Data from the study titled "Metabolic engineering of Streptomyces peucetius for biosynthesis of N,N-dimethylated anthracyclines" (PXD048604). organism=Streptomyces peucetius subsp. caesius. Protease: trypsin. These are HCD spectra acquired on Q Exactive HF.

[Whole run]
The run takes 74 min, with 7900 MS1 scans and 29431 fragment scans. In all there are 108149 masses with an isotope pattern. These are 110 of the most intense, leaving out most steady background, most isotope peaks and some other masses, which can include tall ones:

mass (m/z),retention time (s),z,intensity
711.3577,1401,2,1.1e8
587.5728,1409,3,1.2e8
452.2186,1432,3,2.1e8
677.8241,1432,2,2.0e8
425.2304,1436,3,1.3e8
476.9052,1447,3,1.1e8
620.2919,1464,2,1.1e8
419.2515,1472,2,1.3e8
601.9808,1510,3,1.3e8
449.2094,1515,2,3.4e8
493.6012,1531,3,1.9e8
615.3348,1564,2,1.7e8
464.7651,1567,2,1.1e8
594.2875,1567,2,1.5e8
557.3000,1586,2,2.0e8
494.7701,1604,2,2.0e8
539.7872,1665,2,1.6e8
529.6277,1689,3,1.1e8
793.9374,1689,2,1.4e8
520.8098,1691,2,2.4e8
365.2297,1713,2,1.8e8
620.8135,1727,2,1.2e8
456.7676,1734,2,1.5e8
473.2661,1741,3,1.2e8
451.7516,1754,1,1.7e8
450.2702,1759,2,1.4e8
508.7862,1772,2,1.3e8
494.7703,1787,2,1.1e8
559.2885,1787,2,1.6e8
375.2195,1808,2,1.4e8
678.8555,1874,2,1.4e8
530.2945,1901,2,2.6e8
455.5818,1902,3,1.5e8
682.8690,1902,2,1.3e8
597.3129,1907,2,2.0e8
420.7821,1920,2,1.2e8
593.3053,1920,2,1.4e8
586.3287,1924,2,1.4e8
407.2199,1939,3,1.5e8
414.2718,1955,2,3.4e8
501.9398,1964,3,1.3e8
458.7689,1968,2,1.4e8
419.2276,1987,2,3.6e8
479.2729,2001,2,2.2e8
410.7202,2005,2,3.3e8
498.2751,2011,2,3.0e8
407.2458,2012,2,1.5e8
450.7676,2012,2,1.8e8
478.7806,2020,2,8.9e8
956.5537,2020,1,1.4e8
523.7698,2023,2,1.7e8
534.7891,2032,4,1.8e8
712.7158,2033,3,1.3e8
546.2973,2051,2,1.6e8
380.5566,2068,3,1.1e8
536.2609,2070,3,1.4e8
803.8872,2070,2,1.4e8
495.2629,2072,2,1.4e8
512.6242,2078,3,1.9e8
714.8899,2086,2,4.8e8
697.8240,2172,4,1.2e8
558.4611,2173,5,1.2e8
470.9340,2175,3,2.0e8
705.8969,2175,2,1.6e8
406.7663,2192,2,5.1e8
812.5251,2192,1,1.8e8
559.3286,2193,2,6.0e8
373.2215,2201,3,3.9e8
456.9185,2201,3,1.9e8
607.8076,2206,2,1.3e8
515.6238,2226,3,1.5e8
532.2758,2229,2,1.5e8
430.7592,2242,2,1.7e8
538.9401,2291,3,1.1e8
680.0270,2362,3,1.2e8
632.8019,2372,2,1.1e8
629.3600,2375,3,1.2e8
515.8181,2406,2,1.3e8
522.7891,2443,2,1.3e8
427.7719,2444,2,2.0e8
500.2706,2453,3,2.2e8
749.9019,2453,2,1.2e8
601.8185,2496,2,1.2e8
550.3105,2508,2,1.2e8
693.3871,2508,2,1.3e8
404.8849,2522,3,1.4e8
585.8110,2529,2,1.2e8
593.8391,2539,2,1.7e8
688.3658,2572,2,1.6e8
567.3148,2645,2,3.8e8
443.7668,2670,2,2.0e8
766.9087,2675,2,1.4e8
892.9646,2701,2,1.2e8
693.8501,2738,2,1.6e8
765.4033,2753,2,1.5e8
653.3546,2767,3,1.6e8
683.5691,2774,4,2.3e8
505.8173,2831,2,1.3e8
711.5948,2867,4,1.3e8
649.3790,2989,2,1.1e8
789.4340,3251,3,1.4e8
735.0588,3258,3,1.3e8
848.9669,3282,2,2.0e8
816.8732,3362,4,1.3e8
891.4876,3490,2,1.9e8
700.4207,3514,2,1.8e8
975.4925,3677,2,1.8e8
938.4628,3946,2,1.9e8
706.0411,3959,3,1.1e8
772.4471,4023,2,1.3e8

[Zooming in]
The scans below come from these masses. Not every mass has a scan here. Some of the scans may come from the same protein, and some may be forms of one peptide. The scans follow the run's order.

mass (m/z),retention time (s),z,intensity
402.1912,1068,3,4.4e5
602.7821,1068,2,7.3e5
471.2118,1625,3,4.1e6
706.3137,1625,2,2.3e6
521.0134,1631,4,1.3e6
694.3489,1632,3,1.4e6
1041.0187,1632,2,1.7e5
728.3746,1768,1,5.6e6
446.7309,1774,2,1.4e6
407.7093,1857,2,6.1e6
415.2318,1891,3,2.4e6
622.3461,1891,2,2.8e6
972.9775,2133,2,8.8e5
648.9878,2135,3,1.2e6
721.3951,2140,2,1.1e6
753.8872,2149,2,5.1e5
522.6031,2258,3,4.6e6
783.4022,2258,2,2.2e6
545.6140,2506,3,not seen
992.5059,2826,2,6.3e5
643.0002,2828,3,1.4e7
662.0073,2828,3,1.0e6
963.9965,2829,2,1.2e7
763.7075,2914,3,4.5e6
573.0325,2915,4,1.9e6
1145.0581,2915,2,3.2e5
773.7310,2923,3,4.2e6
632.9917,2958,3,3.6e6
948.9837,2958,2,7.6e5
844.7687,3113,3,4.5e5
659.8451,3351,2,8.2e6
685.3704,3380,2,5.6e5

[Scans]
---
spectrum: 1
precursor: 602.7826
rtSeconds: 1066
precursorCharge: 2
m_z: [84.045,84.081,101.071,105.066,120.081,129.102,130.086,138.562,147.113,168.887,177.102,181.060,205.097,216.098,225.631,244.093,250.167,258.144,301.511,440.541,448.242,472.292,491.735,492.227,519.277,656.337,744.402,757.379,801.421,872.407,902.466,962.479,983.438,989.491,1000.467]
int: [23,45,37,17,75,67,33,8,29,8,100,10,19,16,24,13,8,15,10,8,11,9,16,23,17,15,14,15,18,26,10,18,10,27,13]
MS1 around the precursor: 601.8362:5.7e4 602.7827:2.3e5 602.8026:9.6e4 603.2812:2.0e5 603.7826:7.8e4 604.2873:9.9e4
Peaks accounted for: 147.113 = y1, 448.242 = y4, 519.277 = y5, 656.337 = y6, 757.379 = y7, 872.407 = y8, 1000.467 = y9, 205.097 = b2, 129.102 = y1-18, 130.086 = y1-17, 258.144 = y2-18, 983.438 = y9-17, 491.735 = y9-18^2, 492.227 = y9-17^2, 177.102 = a2, 216.098 = internal QD-28, 244.093 = internal QD, 84.045 = imm. E-18, 84.081 = imm. K-17, 101.071 = imm. Q, 120.081 = imm. F
Assignment: GFQDTHATAEK, 99%
Protein: Arginine biosynthesis bifunctional protein ArgJ (argJ, A0ABY6I592)

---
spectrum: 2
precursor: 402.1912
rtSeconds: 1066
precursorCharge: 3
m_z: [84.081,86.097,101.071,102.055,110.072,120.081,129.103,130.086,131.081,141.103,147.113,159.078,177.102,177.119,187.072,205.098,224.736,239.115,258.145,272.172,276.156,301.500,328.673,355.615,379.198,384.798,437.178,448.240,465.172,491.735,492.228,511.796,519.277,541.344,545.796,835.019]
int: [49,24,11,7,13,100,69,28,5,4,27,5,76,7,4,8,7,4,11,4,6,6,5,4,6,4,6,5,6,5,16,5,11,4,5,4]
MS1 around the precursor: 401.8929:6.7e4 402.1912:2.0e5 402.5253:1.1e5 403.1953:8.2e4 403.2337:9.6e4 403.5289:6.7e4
The same neutral mass as scan 1, in a different charge state and at about the same time. The peaks in common include that scan's b2, y1, y4 and y5.
Peaks accounted for: 147.113 = y1, 276.156 = y2, 448.240 = y4, 519.277 = y5, 328.673 = y6^2, 379.198 = y7^2, 205.098 = b2, 129.103 = y1-18, 130.086 = y1-17, 258.145 = y2-18, 491.735 = y9-18^2, 492.228 = y9-17^2, 177.102 = a2, 239.115 = internal TH, 84.081 = imm. K-17, 101.071 = imm. Q, 102.055 = imm. E, 110.072 = imm. H, 120.081 = imm. F
Assignment: GFQDTHATAEK, 99%
Protein: Arginine biosynthesis bifunctional protein ArgJ (argJ, A0ABY6I592)

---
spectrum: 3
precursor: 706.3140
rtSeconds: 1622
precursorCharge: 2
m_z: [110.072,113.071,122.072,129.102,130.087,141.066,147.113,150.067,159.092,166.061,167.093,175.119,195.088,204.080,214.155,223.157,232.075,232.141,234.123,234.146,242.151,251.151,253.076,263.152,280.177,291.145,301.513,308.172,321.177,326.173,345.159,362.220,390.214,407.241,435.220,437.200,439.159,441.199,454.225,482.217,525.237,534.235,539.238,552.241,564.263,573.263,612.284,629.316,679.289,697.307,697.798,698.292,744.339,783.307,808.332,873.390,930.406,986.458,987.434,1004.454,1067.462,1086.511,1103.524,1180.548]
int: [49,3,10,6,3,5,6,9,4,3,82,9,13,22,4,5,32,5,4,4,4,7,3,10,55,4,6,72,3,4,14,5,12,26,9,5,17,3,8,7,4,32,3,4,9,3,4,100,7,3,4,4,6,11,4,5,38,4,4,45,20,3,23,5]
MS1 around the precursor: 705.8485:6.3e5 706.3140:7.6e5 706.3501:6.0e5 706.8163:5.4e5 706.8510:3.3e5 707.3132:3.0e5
Peaks accounted for: 175.119 = y1, 232.141 = y2, 629.316 = y5, 744.339 = y6, 873.390 = y7, 437.200 = y7^2, 930.406 = y8, 1067.462 = y9, 534.235 = y9^2, 1180.548 = y10, 232.075 = b2, 345.159 = b3, 482.217 = b4, 539.238 = b5, 783.307 = b7, 612.284 = y5-17, 204.080 = a2, 454.225 = a4, 697.307 = precursor-18^2, 697.798 = precursor-17^2, 167.093 = internal HG-28, 195.088 = internal HG, 223.157 = internal IH-28, 251.151 = internal IH, 308.172 = internal IHG, 439.159 = internal HGED, 110.072 = imm. H, 159.092 = imm. W
Assignment: C[Carbamidomethyl]AIHGEDPNWGR, 98%
Protein: Arginine biosynthesis bifunctional protein ArgJ (argJ, A0ABY6I592)

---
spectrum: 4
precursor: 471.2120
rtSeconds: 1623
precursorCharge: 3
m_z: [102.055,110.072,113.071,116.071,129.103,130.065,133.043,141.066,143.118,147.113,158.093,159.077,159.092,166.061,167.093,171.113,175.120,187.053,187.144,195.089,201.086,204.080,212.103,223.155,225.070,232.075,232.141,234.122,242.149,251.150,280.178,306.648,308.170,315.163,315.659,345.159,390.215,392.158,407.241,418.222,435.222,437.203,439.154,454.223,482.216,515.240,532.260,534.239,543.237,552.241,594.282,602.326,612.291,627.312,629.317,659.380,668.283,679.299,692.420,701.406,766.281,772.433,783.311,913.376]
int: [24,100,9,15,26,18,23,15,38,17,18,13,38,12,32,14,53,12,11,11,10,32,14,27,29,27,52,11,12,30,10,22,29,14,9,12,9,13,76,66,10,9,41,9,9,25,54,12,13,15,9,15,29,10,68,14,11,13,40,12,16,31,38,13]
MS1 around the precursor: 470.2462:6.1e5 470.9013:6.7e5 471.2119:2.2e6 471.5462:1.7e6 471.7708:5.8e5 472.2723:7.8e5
The same neutral mass as scan 3, in a different charge state and at about the same time. Shared peaks include scan 3's b3, b4, b7, y1, y2, y5, y7^2 and y9^2.
Peaks accounted for: 175.120 = y1, 232.141 = y2, 418.222 = y3, 532.260 = y4, 629.317 = y5, 315.163 = y5^2, 437.203 = y7^2, 534.239 = y9^2, 232.075 = b2, 345.159 = b3, 482.216 = b4, 668.283 = b6, 783.311 = b7, 392.158 = b7^2, 158.093 = y1-17, 515.240 = y4-17, 612.291 = y5-17, 306.648 = y5-17^2, 913.376 = y8-17, 133.043 = a1, 204.080 = a2, 454.223 = a4, 167.093 = internal HG-28, 195.089 = internal HG, 212.103 = internal PN, 223.155 = internal IH-28, 251.150 = internal IH, 308.170 = internal IHG, 102.055 = imm. E, 110.072 = imm. H, 159.092 = imm. W
Assignment: C[Carbamidomethyl]AIHGEDPNWGR, 98%
Protein: Arginine biosynthesis bifunctional protein ArgJ (argJ, A0ABY6I592)

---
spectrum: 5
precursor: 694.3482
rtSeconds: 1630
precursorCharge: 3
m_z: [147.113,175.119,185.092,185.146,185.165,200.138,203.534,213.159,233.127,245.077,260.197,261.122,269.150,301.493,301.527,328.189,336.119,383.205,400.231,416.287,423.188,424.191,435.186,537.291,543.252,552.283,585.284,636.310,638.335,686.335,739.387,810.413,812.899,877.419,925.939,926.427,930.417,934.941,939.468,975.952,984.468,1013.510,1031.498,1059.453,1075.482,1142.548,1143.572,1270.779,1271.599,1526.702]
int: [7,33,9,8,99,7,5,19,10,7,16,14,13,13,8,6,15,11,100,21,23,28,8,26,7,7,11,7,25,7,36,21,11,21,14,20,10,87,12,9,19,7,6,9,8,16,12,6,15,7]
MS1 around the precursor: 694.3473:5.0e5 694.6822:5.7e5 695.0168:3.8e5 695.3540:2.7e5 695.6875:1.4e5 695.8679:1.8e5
Peaks accounted for: 175.119 = y1, 400.231 = y3, 537.291 = y4, 269.150 = y4^2, 638.335 = y5, 739.387 = y6, 810.413 = y7, 939.468 = y8, 812.899 = y14^2, 877.419 = y15^2, 585.284 = y15^3, 934.941 = y16^2, 984.468 = y17^2, 213.159 = b2, 328.189 = b3, 1013.510 = b9, 1142.548 = b10, 1271.599 = b11, 636.310 = b11^2, 383.205 = y3-17, 925.939 = y16-18^2, 926.427 = y16-17^2, 975.952 = y17-17^2, 185.165 = a2, 245.077 = internal DE
Assignment: LVDEGRITEEEATTHPQR, 99%
Protein: Stp1/IreP family PP2C-type Ser/Thr phosphatase (OGH68_18780, A0ABY6I8K0)

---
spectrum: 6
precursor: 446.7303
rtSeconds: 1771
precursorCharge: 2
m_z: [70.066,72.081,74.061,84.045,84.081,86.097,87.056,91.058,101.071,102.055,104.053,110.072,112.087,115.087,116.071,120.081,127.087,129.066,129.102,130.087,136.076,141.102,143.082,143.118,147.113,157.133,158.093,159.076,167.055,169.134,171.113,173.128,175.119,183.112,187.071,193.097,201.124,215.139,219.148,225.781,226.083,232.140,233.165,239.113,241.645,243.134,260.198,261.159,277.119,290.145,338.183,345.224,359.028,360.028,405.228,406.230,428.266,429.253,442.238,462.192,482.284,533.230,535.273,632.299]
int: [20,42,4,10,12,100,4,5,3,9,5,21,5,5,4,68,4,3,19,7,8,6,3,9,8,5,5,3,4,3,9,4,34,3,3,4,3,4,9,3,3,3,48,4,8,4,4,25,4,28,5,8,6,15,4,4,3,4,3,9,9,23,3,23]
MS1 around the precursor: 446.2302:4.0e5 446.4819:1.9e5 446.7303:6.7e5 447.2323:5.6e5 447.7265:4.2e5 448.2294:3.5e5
Peaks accounted for: 175.119 = y1, 290.145 = y2, 462.192 = y4, 533.230 = y5, 632.299 = y6, 261.159 = b2, 158.093 = y1-17, 233.165 = a2, 101.071 = internal AG-28, 129.066 = internal AG, 143.118 = internal VA-28, 171.113 = internal VA, 72.081 = imm. V, 86.097 = imm. L/I, 112.087 = imm. R-17, 120.081 = imm. F
Assignment: LFVAGDDR, 98%

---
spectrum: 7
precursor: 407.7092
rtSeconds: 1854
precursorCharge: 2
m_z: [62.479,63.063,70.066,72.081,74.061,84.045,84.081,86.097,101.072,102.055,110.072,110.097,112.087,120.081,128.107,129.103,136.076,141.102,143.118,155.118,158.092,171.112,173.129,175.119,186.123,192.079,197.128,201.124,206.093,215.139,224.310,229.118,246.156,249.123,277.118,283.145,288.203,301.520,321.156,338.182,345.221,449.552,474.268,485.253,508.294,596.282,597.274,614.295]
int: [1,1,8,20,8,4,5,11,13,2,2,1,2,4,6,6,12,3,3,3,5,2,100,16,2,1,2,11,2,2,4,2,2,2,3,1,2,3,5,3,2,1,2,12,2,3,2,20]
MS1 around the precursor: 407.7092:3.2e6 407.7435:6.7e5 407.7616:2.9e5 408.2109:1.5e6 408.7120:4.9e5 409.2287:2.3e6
Peaks accounted for: no assignments
Assignment: not identified

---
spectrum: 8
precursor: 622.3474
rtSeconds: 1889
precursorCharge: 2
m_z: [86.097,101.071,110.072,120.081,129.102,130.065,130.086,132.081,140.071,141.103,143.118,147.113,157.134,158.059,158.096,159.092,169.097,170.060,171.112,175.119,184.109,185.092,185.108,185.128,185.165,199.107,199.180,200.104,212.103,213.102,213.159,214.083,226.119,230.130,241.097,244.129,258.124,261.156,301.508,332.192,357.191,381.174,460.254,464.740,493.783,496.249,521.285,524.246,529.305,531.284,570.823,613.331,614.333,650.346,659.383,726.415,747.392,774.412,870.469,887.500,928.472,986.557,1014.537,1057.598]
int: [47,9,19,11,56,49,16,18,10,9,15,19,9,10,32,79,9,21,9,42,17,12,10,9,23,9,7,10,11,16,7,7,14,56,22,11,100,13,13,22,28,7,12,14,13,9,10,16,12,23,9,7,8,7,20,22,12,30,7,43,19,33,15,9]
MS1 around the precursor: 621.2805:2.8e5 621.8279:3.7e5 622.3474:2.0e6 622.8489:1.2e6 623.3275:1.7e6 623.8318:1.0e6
Peaks accounted for: 147.113 = y1, 261.156 = y2, 332.192 = y3, 460.254 = y4, 531.284 = y5, 659.383 = y6, 774.412 = y7, 887.500 = y8, 986.557 = y9, 493.783 = y9^2, 1057.598 = y10, 529.305 = y10^2, 258.124 = b2, 357.191 = b3, 129.102 = y1-18, 130.086 = y1-17, 244.129 = y2-17, 870.469 = y8-17, 230.130 = a2, 613.331 = precursor-18^2, 143.118 = internal AV-28, 171.112 = internal AV, 185.165 = internal VL-28, 200.104 = internal AQ, 213.159 = internal VL, 86.097 = imm. L/I, 101.071 = imm. Q, 159.092 = imm. W
Assignment: WAVLDKAQANK, 99%

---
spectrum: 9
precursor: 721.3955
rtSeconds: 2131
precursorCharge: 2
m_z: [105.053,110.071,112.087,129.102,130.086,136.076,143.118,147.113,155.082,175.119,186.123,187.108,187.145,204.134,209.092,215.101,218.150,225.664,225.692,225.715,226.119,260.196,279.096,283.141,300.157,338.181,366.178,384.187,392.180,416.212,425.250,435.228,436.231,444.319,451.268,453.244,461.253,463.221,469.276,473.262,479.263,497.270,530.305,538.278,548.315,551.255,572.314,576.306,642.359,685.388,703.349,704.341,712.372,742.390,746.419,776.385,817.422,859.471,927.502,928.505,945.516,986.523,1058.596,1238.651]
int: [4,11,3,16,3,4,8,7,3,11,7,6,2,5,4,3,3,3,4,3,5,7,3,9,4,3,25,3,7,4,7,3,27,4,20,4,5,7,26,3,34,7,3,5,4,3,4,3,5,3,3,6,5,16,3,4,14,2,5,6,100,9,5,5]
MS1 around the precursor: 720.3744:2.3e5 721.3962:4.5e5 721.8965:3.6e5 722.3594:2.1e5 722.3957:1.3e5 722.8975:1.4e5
Peaks accounted for: no assignments
Assignment: unknown

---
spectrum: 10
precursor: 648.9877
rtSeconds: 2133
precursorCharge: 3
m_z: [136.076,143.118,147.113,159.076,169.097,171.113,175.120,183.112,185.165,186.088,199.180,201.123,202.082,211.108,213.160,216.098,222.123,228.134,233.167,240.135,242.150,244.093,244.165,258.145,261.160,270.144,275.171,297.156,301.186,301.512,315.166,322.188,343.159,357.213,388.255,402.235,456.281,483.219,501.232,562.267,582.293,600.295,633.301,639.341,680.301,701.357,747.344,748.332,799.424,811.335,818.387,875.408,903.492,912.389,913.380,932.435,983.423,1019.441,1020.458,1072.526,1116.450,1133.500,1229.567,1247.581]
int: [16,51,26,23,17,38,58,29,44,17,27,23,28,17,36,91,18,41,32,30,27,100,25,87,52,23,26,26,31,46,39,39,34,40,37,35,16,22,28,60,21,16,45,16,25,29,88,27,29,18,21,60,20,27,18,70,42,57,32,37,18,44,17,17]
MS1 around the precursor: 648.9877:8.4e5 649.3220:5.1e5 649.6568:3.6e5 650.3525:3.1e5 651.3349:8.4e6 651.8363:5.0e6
Peaks accounted for: 147.113 = y1, 244.165 = y2, 301.186 = y3, 402.235 = y4, 562.267 = y5, 633.301 = y6, 747.344 = y7, 818.387 = y8, 875.408 = y9, 932.435 = y10, 1019.441 = y11, 1133.500 = y12, 244.093 = b3, 343.159 = b4, 501.232 = b6, 600.295 = b7, 1229.567 = y13-17, 483.219 = b6-18, 582.293 = b7-18, 216.098 = a3, 186.088 = internal GGA, 202.082 = internal SGG, 240.135 = internal VSA-18, 258.145 = internal VSA, 357.213 = internal VSAV
Assignment: GGEVSAVVLNSGGANAC[Carbamidomethyl]TGPK, 99%
Protein: Arginine biosynthesis bifunctional protein ArgJ (argJ, A0ABY6I592)
Probable second peptide in the scan: TNVATMGADDFR (2+), giving 175.120 = y1, 315.166 = b3, 322.188 = y2, 680.301 = y6, 811.335 = y7, 912.389 = y8, 983.423 = y9

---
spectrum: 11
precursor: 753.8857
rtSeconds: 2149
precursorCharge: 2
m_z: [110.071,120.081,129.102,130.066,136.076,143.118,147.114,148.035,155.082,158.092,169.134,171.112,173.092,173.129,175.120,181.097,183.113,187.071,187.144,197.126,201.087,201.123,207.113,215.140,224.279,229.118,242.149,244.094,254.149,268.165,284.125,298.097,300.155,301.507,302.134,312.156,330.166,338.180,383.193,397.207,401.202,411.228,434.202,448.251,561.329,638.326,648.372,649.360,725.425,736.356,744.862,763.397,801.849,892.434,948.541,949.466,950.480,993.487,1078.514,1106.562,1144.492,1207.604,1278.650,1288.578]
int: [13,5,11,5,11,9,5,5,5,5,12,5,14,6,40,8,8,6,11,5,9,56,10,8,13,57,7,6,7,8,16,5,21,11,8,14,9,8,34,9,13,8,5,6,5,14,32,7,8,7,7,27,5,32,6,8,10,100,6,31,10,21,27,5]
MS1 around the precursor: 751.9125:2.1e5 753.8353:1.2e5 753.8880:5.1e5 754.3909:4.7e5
Peaks accounted for: 175.120 = y1, 448.251 = y4, 561.329 = y5, 648.372 = y6, 763.397 = y7, 892.434 = y8, 993.487 = y9, 1106.562 = y10, 1207.604 = y11, 1278.650 = y12, 229.118 = b2, 300.155 = b3, 401.202 = b4, 158.092 = y1-17, 383.193 = b4-18, 201.123 = a2, 155.082 = internal AT-18, 173.092 = internal AT, 187.144 = internal TI-28, 197.126 = internal TI-18, 201.087 = internal EA, 215.140 = internal TI, 284.125 = internal EAT-18, 302.134 = internal EAT
Assignment: VEATITEDSLTTAR, 99%
Protein: Stp1/IreP family PP2C-type Ser/Thr phosphatase (OGH68_18780, A0ABY6I8K0)

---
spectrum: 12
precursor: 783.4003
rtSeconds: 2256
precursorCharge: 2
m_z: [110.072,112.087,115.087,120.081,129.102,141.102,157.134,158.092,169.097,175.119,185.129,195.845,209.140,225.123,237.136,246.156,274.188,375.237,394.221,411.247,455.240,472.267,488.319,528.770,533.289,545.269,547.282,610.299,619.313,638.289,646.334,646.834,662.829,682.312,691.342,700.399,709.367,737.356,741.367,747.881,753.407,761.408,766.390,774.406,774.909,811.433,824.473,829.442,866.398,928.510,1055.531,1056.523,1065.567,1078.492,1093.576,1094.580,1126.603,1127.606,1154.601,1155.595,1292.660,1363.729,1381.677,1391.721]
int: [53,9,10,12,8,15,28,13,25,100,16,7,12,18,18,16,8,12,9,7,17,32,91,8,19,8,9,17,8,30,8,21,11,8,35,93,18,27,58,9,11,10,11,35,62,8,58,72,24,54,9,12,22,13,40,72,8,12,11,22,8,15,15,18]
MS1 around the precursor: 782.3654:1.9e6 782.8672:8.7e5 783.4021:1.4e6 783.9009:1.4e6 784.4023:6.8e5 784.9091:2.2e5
Peaks accounted for: 175.119 = y1, 375.237 = y3, 488.319 = y4, 700.399 = y6, 829.442 = y7, 928.510 = y8, 1065.567 = y9, 533.289 = y9^2, 619.313 = y11^2, 662.829 = y12^2, 1381.677 = y13, 691.342 = y13^2, 747.881 = y14^2, 185.129 = b2, 638.289 = b7, 737.356 = b8, 866.398 = b9, 158.092 = y1-17, 811.433 = y7-18, 157.134 = a2, 709.367 = a8, 209.140 = internal HV-28, 237.136 = internal HV, 110.072 = imm. H, 112.087 = imm. R-17
Assignment: ALGSGDHVEPDLSIR, 99%
Protein: Stp1/IreP family PP2C-type Ser/Thr phosphatase (OGH68_18780, A0ABY6I8K0)

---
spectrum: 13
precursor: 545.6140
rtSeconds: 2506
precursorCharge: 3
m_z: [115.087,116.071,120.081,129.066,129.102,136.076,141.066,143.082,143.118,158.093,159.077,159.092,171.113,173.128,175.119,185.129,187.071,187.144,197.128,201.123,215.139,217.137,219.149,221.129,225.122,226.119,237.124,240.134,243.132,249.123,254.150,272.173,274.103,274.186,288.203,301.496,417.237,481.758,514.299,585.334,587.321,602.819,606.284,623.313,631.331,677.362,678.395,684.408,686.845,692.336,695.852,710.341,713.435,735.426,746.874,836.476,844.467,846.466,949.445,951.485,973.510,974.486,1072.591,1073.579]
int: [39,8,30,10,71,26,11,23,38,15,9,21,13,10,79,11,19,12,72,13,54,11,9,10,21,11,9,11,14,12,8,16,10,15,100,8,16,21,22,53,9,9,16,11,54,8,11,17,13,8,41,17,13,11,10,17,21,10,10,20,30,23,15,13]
Peaks accounted for: 175.119 = y1, 288.203 = y2, 585.334 = y5, 713.435 = y6, 844.467 = y7, 973.510 = y8, 1072.591 = y9, 746.874 = y13^2, 143.082 = b2, 158.093 = y1-17, 115.087 = a2, 274.103 = internal GDT, 120.081 = imm. F
Assignment: AAGDTFVEMKPAELR, 98%

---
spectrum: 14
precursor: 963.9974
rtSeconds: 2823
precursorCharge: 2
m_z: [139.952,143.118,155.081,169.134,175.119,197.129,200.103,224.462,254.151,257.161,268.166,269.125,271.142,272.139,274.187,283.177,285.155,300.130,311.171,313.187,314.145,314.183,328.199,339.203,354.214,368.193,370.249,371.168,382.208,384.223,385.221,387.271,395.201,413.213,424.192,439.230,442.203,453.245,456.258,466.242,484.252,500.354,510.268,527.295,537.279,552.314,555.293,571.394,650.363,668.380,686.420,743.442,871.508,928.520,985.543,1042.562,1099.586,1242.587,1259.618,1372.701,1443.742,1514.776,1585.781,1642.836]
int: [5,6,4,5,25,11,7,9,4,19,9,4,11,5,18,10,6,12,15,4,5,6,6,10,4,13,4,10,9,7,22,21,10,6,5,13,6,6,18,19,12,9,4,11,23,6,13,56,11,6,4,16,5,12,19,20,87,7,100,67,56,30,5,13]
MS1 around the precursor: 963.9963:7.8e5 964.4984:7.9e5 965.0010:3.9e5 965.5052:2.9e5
Peaks accounted for: 175.119 = y1, 274.187 = y2, 387.271 = y3, 500.354 = y4, 571.394 = y5, 686.420 = y6, 743.442 = y7, 871.508 = y8, 928.520 = y9, 985.543 = y10, 1042.562 = y11, 1099.586 = y12, 1259.618 = y13, 1372.701 = y14, 1443.742 = y15, 1514.776 = y16, 1642.836 = y18, 285.155 = b4, 413.213 = b6, 484.252 = b7, 555.293 = b8, 668.380 = b9, 257.161 = y2-17, 370.249 = y3-17, 1242.587 = y13-17, 395.201 = b6-18, 466.242 = b7-18, 537.279 = b8-18, 650.363 = b9-18, 385.221 = a6, 456.258 = a7, 527.295 = a8, 200.103 = internal GAA, 271.142 = internal GAAA, 300.130 = internal GGGQ, 313.187 = internal IGAA
Assignment: GGGIGAAALC[Carbamidomethyl]GGGGQGDALIVR, 99%

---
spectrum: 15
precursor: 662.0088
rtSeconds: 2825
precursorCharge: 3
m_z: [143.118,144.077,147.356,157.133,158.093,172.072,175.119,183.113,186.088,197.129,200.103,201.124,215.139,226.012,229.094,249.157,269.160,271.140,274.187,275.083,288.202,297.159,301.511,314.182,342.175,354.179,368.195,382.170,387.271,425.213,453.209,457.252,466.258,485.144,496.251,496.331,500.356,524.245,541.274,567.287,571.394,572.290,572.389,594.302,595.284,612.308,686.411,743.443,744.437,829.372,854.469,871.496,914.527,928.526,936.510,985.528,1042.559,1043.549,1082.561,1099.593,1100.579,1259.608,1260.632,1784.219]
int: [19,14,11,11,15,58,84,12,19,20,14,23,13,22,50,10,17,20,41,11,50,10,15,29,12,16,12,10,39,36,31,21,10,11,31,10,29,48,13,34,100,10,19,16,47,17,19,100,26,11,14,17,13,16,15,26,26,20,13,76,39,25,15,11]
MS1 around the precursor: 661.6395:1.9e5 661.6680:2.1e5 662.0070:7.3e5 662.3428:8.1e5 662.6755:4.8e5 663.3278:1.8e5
Peaks accounted for: 175.119 = y1, 274.187 = y2, 387.271 = y3, 500.356 = y4, 571.394 = y5, 686.411 = y6, 743.443 = y7, 871.496 = y8, 928.526 = y9, 985.528 = y10, 1042.559 = y11, 1099.593 = y12, 1259.608 = y13, 172.072 = b2, 229.094 = b3, 342.175 = b4, 541.274 = b7, 612.308 = b8, 158.093 = y1-17, 854.469 = y8-17, 1082.561 = y12-17, 594.302 = b8-18, 144.077 = a2, 314.182 = a4, 186.088 = internal GQ, 200.103 = internal GAA, 271.140 = internal GAAA, 275.083 = internal C[Carbamidomethyl]GG
Assignment: [Carbamidomethyl]-GGGIGAAALC[Carbamidomethyl]GGGGQGDALIVR, 45%; else something unlisted, 55%

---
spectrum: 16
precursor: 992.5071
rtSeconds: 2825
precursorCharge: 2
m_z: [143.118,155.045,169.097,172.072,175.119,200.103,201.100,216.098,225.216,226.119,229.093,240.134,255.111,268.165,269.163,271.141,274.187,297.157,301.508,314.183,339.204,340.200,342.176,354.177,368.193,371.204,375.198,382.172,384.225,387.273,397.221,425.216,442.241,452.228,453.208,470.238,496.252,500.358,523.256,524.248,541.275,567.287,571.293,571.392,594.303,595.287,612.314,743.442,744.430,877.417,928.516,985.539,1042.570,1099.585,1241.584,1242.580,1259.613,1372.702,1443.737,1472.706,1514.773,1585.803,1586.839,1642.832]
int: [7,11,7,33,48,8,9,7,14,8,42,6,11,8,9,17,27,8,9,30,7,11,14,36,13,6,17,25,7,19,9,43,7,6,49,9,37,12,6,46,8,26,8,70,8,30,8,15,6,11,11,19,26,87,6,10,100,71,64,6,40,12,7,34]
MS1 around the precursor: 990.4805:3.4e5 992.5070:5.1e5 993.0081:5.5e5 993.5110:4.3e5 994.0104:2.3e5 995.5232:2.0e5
Peaks accounted for: no assignments
Assignment: none found

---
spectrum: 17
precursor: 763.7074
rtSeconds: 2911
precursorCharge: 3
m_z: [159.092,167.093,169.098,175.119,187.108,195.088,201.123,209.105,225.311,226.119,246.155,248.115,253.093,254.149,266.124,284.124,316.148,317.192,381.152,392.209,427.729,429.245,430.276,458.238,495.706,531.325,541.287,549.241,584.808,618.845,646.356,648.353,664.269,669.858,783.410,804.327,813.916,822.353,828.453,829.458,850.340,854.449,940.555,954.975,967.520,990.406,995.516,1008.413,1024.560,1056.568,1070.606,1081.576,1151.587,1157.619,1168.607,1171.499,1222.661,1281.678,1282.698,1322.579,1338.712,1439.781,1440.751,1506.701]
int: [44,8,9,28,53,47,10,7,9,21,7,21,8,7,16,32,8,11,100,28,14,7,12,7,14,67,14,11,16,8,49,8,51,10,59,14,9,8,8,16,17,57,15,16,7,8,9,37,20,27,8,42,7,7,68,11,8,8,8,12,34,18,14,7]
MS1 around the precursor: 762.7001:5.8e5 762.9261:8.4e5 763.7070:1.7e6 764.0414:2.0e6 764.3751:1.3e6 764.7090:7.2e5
Peaks accounted for: 175.119 = y1, 246.155 = y2, 317.192 = y3, 430.276 = y4, 531.325 = y5, 646.356 = y6, 783.410 = y7, 392.209 = y7^2, 854.449 = y8, 427.729 = y8^2, 967.520 = y9, 1024.560 = y10, 1081.576 = y11, 541.287 = y11^2, 1168.607 = y12, 584.808 = y12^2, 1281.678 = y13, 1338.712 = y14, 669.858 = y14^2, 954.975 = y19^2, 195.088 = b2, 266.124 = b3, 381.152 = b4, 549.241 = b6, 664.269 = b7, 850.340 = b8, 1008.413 = b10, 1322.579 = b14, 1506.701 = b16, 1151.587 = y12-17, 248.115 = b3-18, 990.406 = b10-18, 495.706 = b10-18^2, 167.093 = a2, 822.353 = a8, 169.098 = internal PA, 201.123 = internal LS, 209.105 = internal AH, 253.093 = internal HD, 284.124 = internal ADP, 458.238 = internal WTGL, 159.092 = imm. W
Assignment: HGADPADWTGLSGGLAHDTLAAR, 99%

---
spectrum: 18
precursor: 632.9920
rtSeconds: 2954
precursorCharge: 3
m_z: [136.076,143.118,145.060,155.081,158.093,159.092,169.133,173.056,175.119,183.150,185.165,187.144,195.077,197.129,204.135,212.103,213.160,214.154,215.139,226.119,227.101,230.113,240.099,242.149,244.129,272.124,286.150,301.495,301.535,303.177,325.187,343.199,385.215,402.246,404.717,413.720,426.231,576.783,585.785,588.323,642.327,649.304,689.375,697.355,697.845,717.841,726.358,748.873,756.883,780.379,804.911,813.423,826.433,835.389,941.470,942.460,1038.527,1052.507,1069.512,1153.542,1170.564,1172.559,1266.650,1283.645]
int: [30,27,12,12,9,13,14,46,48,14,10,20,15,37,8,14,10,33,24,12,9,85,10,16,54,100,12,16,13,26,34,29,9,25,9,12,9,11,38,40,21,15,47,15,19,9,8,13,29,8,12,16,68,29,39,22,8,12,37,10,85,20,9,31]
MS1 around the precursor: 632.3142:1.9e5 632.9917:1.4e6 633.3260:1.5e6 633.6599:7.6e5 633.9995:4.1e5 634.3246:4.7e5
Peaks accounted for: 175.119 = y1, 303.177 = y2, 402.246 = y3, 588.323 = y4, 689.375 = y5, 826.433 = y6, 413.720 = y6^2, 1069.512 = y8, 1170.564 = y9, 585.785 = y9^2, 1283.645 = y10, 642.327 = y10^2, 756.883 = y12^2, 813.423 = y13^2, 173.056 = b2, 272.124 = b3, 158.093 = y1-17, 286.150 = y2-17, 404.717 = y6-18^2, 1153.542 = y9-17, 576.783 = y9-18^2, 697.355 = y11-18^2, 697.845 = y11-17^2, 804.911 = y13-17^2, 145.060 = a2, 244.129 = a3, 185.165 = internal VL-28, 187.144 = internal LT-28, 197.129 = internal LT-18, 212.103 = internal TQ-18, 213.160 = internal VL, 214.154 = internal QI-28, 215.139 = internal LT, 230.113 = internal TQ, 242.149 = internal QI, 325.187 = internal LTQ-18, 343.199 = internal LTQ, 159.092 = imm. W
Assignment: DGVLTQITQDHTWVQR, 99%
Protein: Stp1/IreP family PP2C-type Ser/Thr phosphatase (OGH68_18780, A0ABY6I8K0)

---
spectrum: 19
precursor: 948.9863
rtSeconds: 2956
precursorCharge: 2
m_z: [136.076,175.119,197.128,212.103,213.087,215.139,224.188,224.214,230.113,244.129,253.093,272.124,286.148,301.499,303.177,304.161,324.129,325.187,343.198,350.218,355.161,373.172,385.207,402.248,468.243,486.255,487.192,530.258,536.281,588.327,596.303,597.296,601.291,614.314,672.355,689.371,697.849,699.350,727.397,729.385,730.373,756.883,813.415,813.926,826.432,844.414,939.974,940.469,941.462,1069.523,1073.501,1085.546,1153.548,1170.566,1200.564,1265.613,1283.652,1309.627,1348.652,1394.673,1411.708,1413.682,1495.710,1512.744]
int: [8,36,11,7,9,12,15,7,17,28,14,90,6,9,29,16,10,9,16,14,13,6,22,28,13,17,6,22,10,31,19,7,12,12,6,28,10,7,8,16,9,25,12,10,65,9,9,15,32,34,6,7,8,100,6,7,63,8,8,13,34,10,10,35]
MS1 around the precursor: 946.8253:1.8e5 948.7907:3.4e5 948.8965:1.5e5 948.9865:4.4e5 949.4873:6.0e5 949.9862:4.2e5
Same neutral mass as scan 18, at another charge and at about the same time. The peaks in common include that scan's y4, y5, y6, y8, y9, y10, y12^2 and y13^2.
Peaks accounted for: 175.119 = y1, 303.177 = y2, 402.248 = y3, 588.327 = y4, 689.371 = y5, 826.432 = y6, 941.462 = y7, 1069.523 = y8, 1170.566 = y9, 1283.652 = y10, 1411.708 = y11, 1512.744 = y12, 756.883 = y12^2, 813.415 = y13^2, 272.124 = b3, 385.207 = b4, 486.255 = b5, 614.314 = b6, 727.397 = b7, 1309.627 = b12, 1495.710 = b13, 286.148 = y2-17, 672.355 = y5-17, 1153.548 = y9-17, 1394.673 = y11-17, 697.849 = y11-17^2, 468.243 = b5-18, 596.303 = b6-18, 597.296 = b6-17, 244.129 = a3, 939.974 = precursor-18^2, 940.469 = precursor-17^2, 197.128 = internal LT-18, 212.103 = internal TQ-18, 215.139 = internal LT, 230.113 = internal TQ, 253.093 = internal DH, 325.187 = internal LTQ-18, 343.198 = internal LTQ
Assignment: DGVLTQITQDHTWVQR, 99%
Protein: Stp1/IreP family PP2C-type Ser/Thr phosphatase (OGH68_18780, A0ABY6I8K0)

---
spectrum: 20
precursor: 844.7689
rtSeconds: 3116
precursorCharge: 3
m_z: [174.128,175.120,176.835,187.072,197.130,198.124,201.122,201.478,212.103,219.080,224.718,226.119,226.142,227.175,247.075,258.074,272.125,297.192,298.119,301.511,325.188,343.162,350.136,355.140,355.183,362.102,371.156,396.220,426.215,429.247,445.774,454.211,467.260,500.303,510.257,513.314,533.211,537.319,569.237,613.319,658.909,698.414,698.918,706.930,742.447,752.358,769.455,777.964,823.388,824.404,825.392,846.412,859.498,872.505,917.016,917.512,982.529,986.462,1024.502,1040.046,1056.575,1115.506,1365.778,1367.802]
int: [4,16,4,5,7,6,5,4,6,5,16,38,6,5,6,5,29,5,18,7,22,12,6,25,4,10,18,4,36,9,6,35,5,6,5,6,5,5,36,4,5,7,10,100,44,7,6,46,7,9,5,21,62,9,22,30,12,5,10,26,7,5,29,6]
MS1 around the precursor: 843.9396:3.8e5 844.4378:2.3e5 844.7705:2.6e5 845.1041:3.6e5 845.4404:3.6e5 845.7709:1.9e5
Peaks accounted for: 175.120 = y1, 537.319 = y5, 706.930 = y14^2, 742.447 = y15^2, 777.964 = y16^2, 859.498 = y17^2, 917.016 = y18^2, 982.529 = y19^2, 1040.046 = y20^2, 298.119 = b2, 355.140 = b3, 454.211 = b4, 569.237 = b5, 872.505 = y8-17, 698.414 = y14-17^2, 769.455 = y16-17^2, 426.215 = a4, 197.130 = internal PV, 212.103 = internal PGG, 219.080 = internal DM-28, 226.119 = internal APG, 247.075 = internal DM, 272.125 = internal GVD, 297.192 = internal AKP, 325.188 = internal PGGL, 350.136 = internal DYA, 362.102 = internal DMD, 698.918 = y14-17^2 isotope, 917.512 = y18^2 isotope
Assignment: [Gln->pyro-Glu]-QWGVDMDYAAPGGLAKPVRPAPPR, 90%

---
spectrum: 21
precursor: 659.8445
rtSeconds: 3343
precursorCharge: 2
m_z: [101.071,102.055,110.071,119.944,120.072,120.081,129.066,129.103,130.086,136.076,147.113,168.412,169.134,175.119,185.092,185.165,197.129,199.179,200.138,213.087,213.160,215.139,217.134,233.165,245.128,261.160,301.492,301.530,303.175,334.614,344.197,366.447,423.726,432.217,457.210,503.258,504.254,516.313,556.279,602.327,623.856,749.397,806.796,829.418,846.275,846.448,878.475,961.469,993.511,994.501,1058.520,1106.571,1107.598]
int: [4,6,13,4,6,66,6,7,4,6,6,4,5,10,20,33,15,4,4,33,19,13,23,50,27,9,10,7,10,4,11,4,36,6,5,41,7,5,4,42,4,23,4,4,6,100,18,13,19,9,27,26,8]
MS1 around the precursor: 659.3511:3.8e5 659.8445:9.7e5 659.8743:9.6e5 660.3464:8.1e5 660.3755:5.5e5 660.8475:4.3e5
Peaks accounted for: 175.119 = y1, 303.175 = y3, 432.217 = y4, 503.258 = y5, 602.327 = y6, 749.397 = y7, 846.448 = y8, 423.726 = y8^2, 961.469 = y9, 1058.520 = y10, 261.160 = b2, 829.418 = y8-17, 233.165 = a2, 101.071 = internal AG-28, 129.066 = internal AG, 185.092 = internal PD-28, 213.087 = internal PD, 217.134 = internal PF-28, 245.128 = internal PF, 344.197 = internal PFV, 457.210 = internal PDPF, 556.279 = internal PDPFV, 102.055 = imm. E, 120.081 = imm. F
Assignment: FLPDPFVAEAGR, 99%

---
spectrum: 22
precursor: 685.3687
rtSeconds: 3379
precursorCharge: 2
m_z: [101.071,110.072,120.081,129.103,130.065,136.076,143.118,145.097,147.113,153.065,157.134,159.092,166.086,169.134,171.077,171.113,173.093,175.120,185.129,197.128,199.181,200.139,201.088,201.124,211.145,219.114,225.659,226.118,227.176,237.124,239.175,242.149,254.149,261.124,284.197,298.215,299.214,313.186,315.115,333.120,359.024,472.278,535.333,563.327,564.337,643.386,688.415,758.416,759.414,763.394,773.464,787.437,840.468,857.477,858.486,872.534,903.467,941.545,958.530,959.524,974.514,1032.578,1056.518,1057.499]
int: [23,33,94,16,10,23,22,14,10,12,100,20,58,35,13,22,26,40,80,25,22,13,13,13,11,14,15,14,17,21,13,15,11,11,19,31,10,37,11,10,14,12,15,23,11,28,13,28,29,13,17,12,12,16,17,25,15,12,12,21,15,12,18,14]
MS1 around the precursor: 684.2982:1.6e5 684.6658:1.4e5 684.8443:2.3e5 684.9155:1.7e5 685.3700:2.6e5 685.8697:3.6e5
Peaks accounted for: no assignments
Assignment: none found

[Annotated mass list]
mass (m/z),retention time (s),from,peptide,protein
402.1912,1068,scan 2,GFQDTHATAEK,argJ
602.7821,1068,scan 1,GFQDTHATAEK,argJ
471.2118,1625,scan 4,C[Carbamidomethyl]AIHGEDPNWGR,argJ
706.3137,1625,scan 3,C[Carbamidomethyl]AIHGEDPNWGR,argJ
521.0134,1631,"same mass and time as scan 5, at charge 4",LVDEGRITEEEATTHPQR,Stp1/IreP family PP2C-type Ser/Thr phosphatase (A0ABY6I8K0)
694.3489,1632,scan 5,LVDEGRITEEEATTHPQR,Stp1/IreP family PP2C-type Ser/Thr phosphatase (A0ABY6I8K0)
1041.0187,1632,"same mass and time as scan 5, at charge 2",LVDEGRITEEEATTHPQR,Stp1/IreP family PP2C-type Ser/Thr phosphatase (A0ABY6I8K0)
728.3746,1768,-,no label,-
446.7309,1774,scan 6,LFVAGDDR,-
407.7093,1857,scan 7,no label,-
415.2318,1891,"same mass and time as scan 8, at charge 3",WAVLDKAQANK,-
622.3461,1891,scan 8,WAVLDKAQANK,-
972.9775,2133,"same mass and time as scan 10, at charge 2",GGEVSAVVLNSGGANAC[Carbamidomethyl]TGPK,argJ
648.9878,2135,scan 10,GGEVSAVVLNSGGANAC[Carbamidomethyl]TGPK,argJ
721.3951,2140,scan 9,no label,-
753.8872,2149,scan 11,VEATITEDSLTTAR,Stp1/IreP family PP2C-type Ser/Thr phosphatase (A0ABY6I8K0)
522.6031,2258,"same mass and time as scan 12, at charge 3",ALGSGDHVEPDLSIR,Stp1/IreP family PP2C-type Ser/Thr phosphatase (A0ABY6I8K0)
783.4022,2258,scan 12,ALGSGDHVEPDLSIR,Stp1/IreP family PP2C-type Ser/Thr phosphatase (A0ABY6I8K0)
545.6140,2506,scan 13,AAGDTFVEMKPAELR,-
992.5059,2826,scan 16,no label,-
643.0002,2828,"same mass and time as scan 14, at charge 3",GGGIGAAALC[Carbamidomethyl]GGGGQGDALIVR,-
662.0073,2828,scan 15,[Carbamidomethyl]-GGGIGAAALC[Carbamidomethyl]GGGGQGDALIVR (only a guess),-
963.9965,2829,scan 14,GGGIGAAALC[Carbamidomethyl]GGGGQGDALIVR,-
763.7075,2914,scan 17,HGADPADWTGLSGGLAHDTLAAR,-
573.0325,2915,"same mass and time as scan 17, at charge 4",HGADPADWTGLSGGLAHDTLAAR,-
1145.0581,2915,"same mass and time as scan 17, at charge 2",HGADPADWTGLSGGLAHDTLAAR,-
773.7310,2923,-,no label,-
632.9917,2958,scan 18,DGVLTQITQDHTWVQR,Stp1/IreP family PP2C-type Ser/Thr phosphatase (A0ABY6I8K0)
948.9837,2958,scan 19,DGVLTQITQDHTWVQR,Stp1/IreP family PP2C-type Ser/Thr phosphatase (A0ABY6I8K0)
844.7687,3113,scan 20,[Gln->pyro-Glu]-QWGVDMDYAAPGGLAKPVRPAPPR,-
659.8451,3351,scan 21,FLPDPFVAEAGR,-
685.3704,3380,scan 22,no label,-

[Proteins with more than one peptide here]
- Scans 1, 2, 3, 4 and 10: 3 peptides of Arginine biosynthesis bifunctional protein ArgJ (argJ, A0ABY6I592). These scans cover residues 61-92 and 293-304 of its 383 residues.
- Scans 5, 11, 12, 18 and 19: 4 peptides of Stp1/IreP family PP2C-type Ser/Thr phosphatase (OGH68_18780, A0ABY6I8K0). These scans cover residues 123-156, 162-176 and 409-422 of its 499 residues.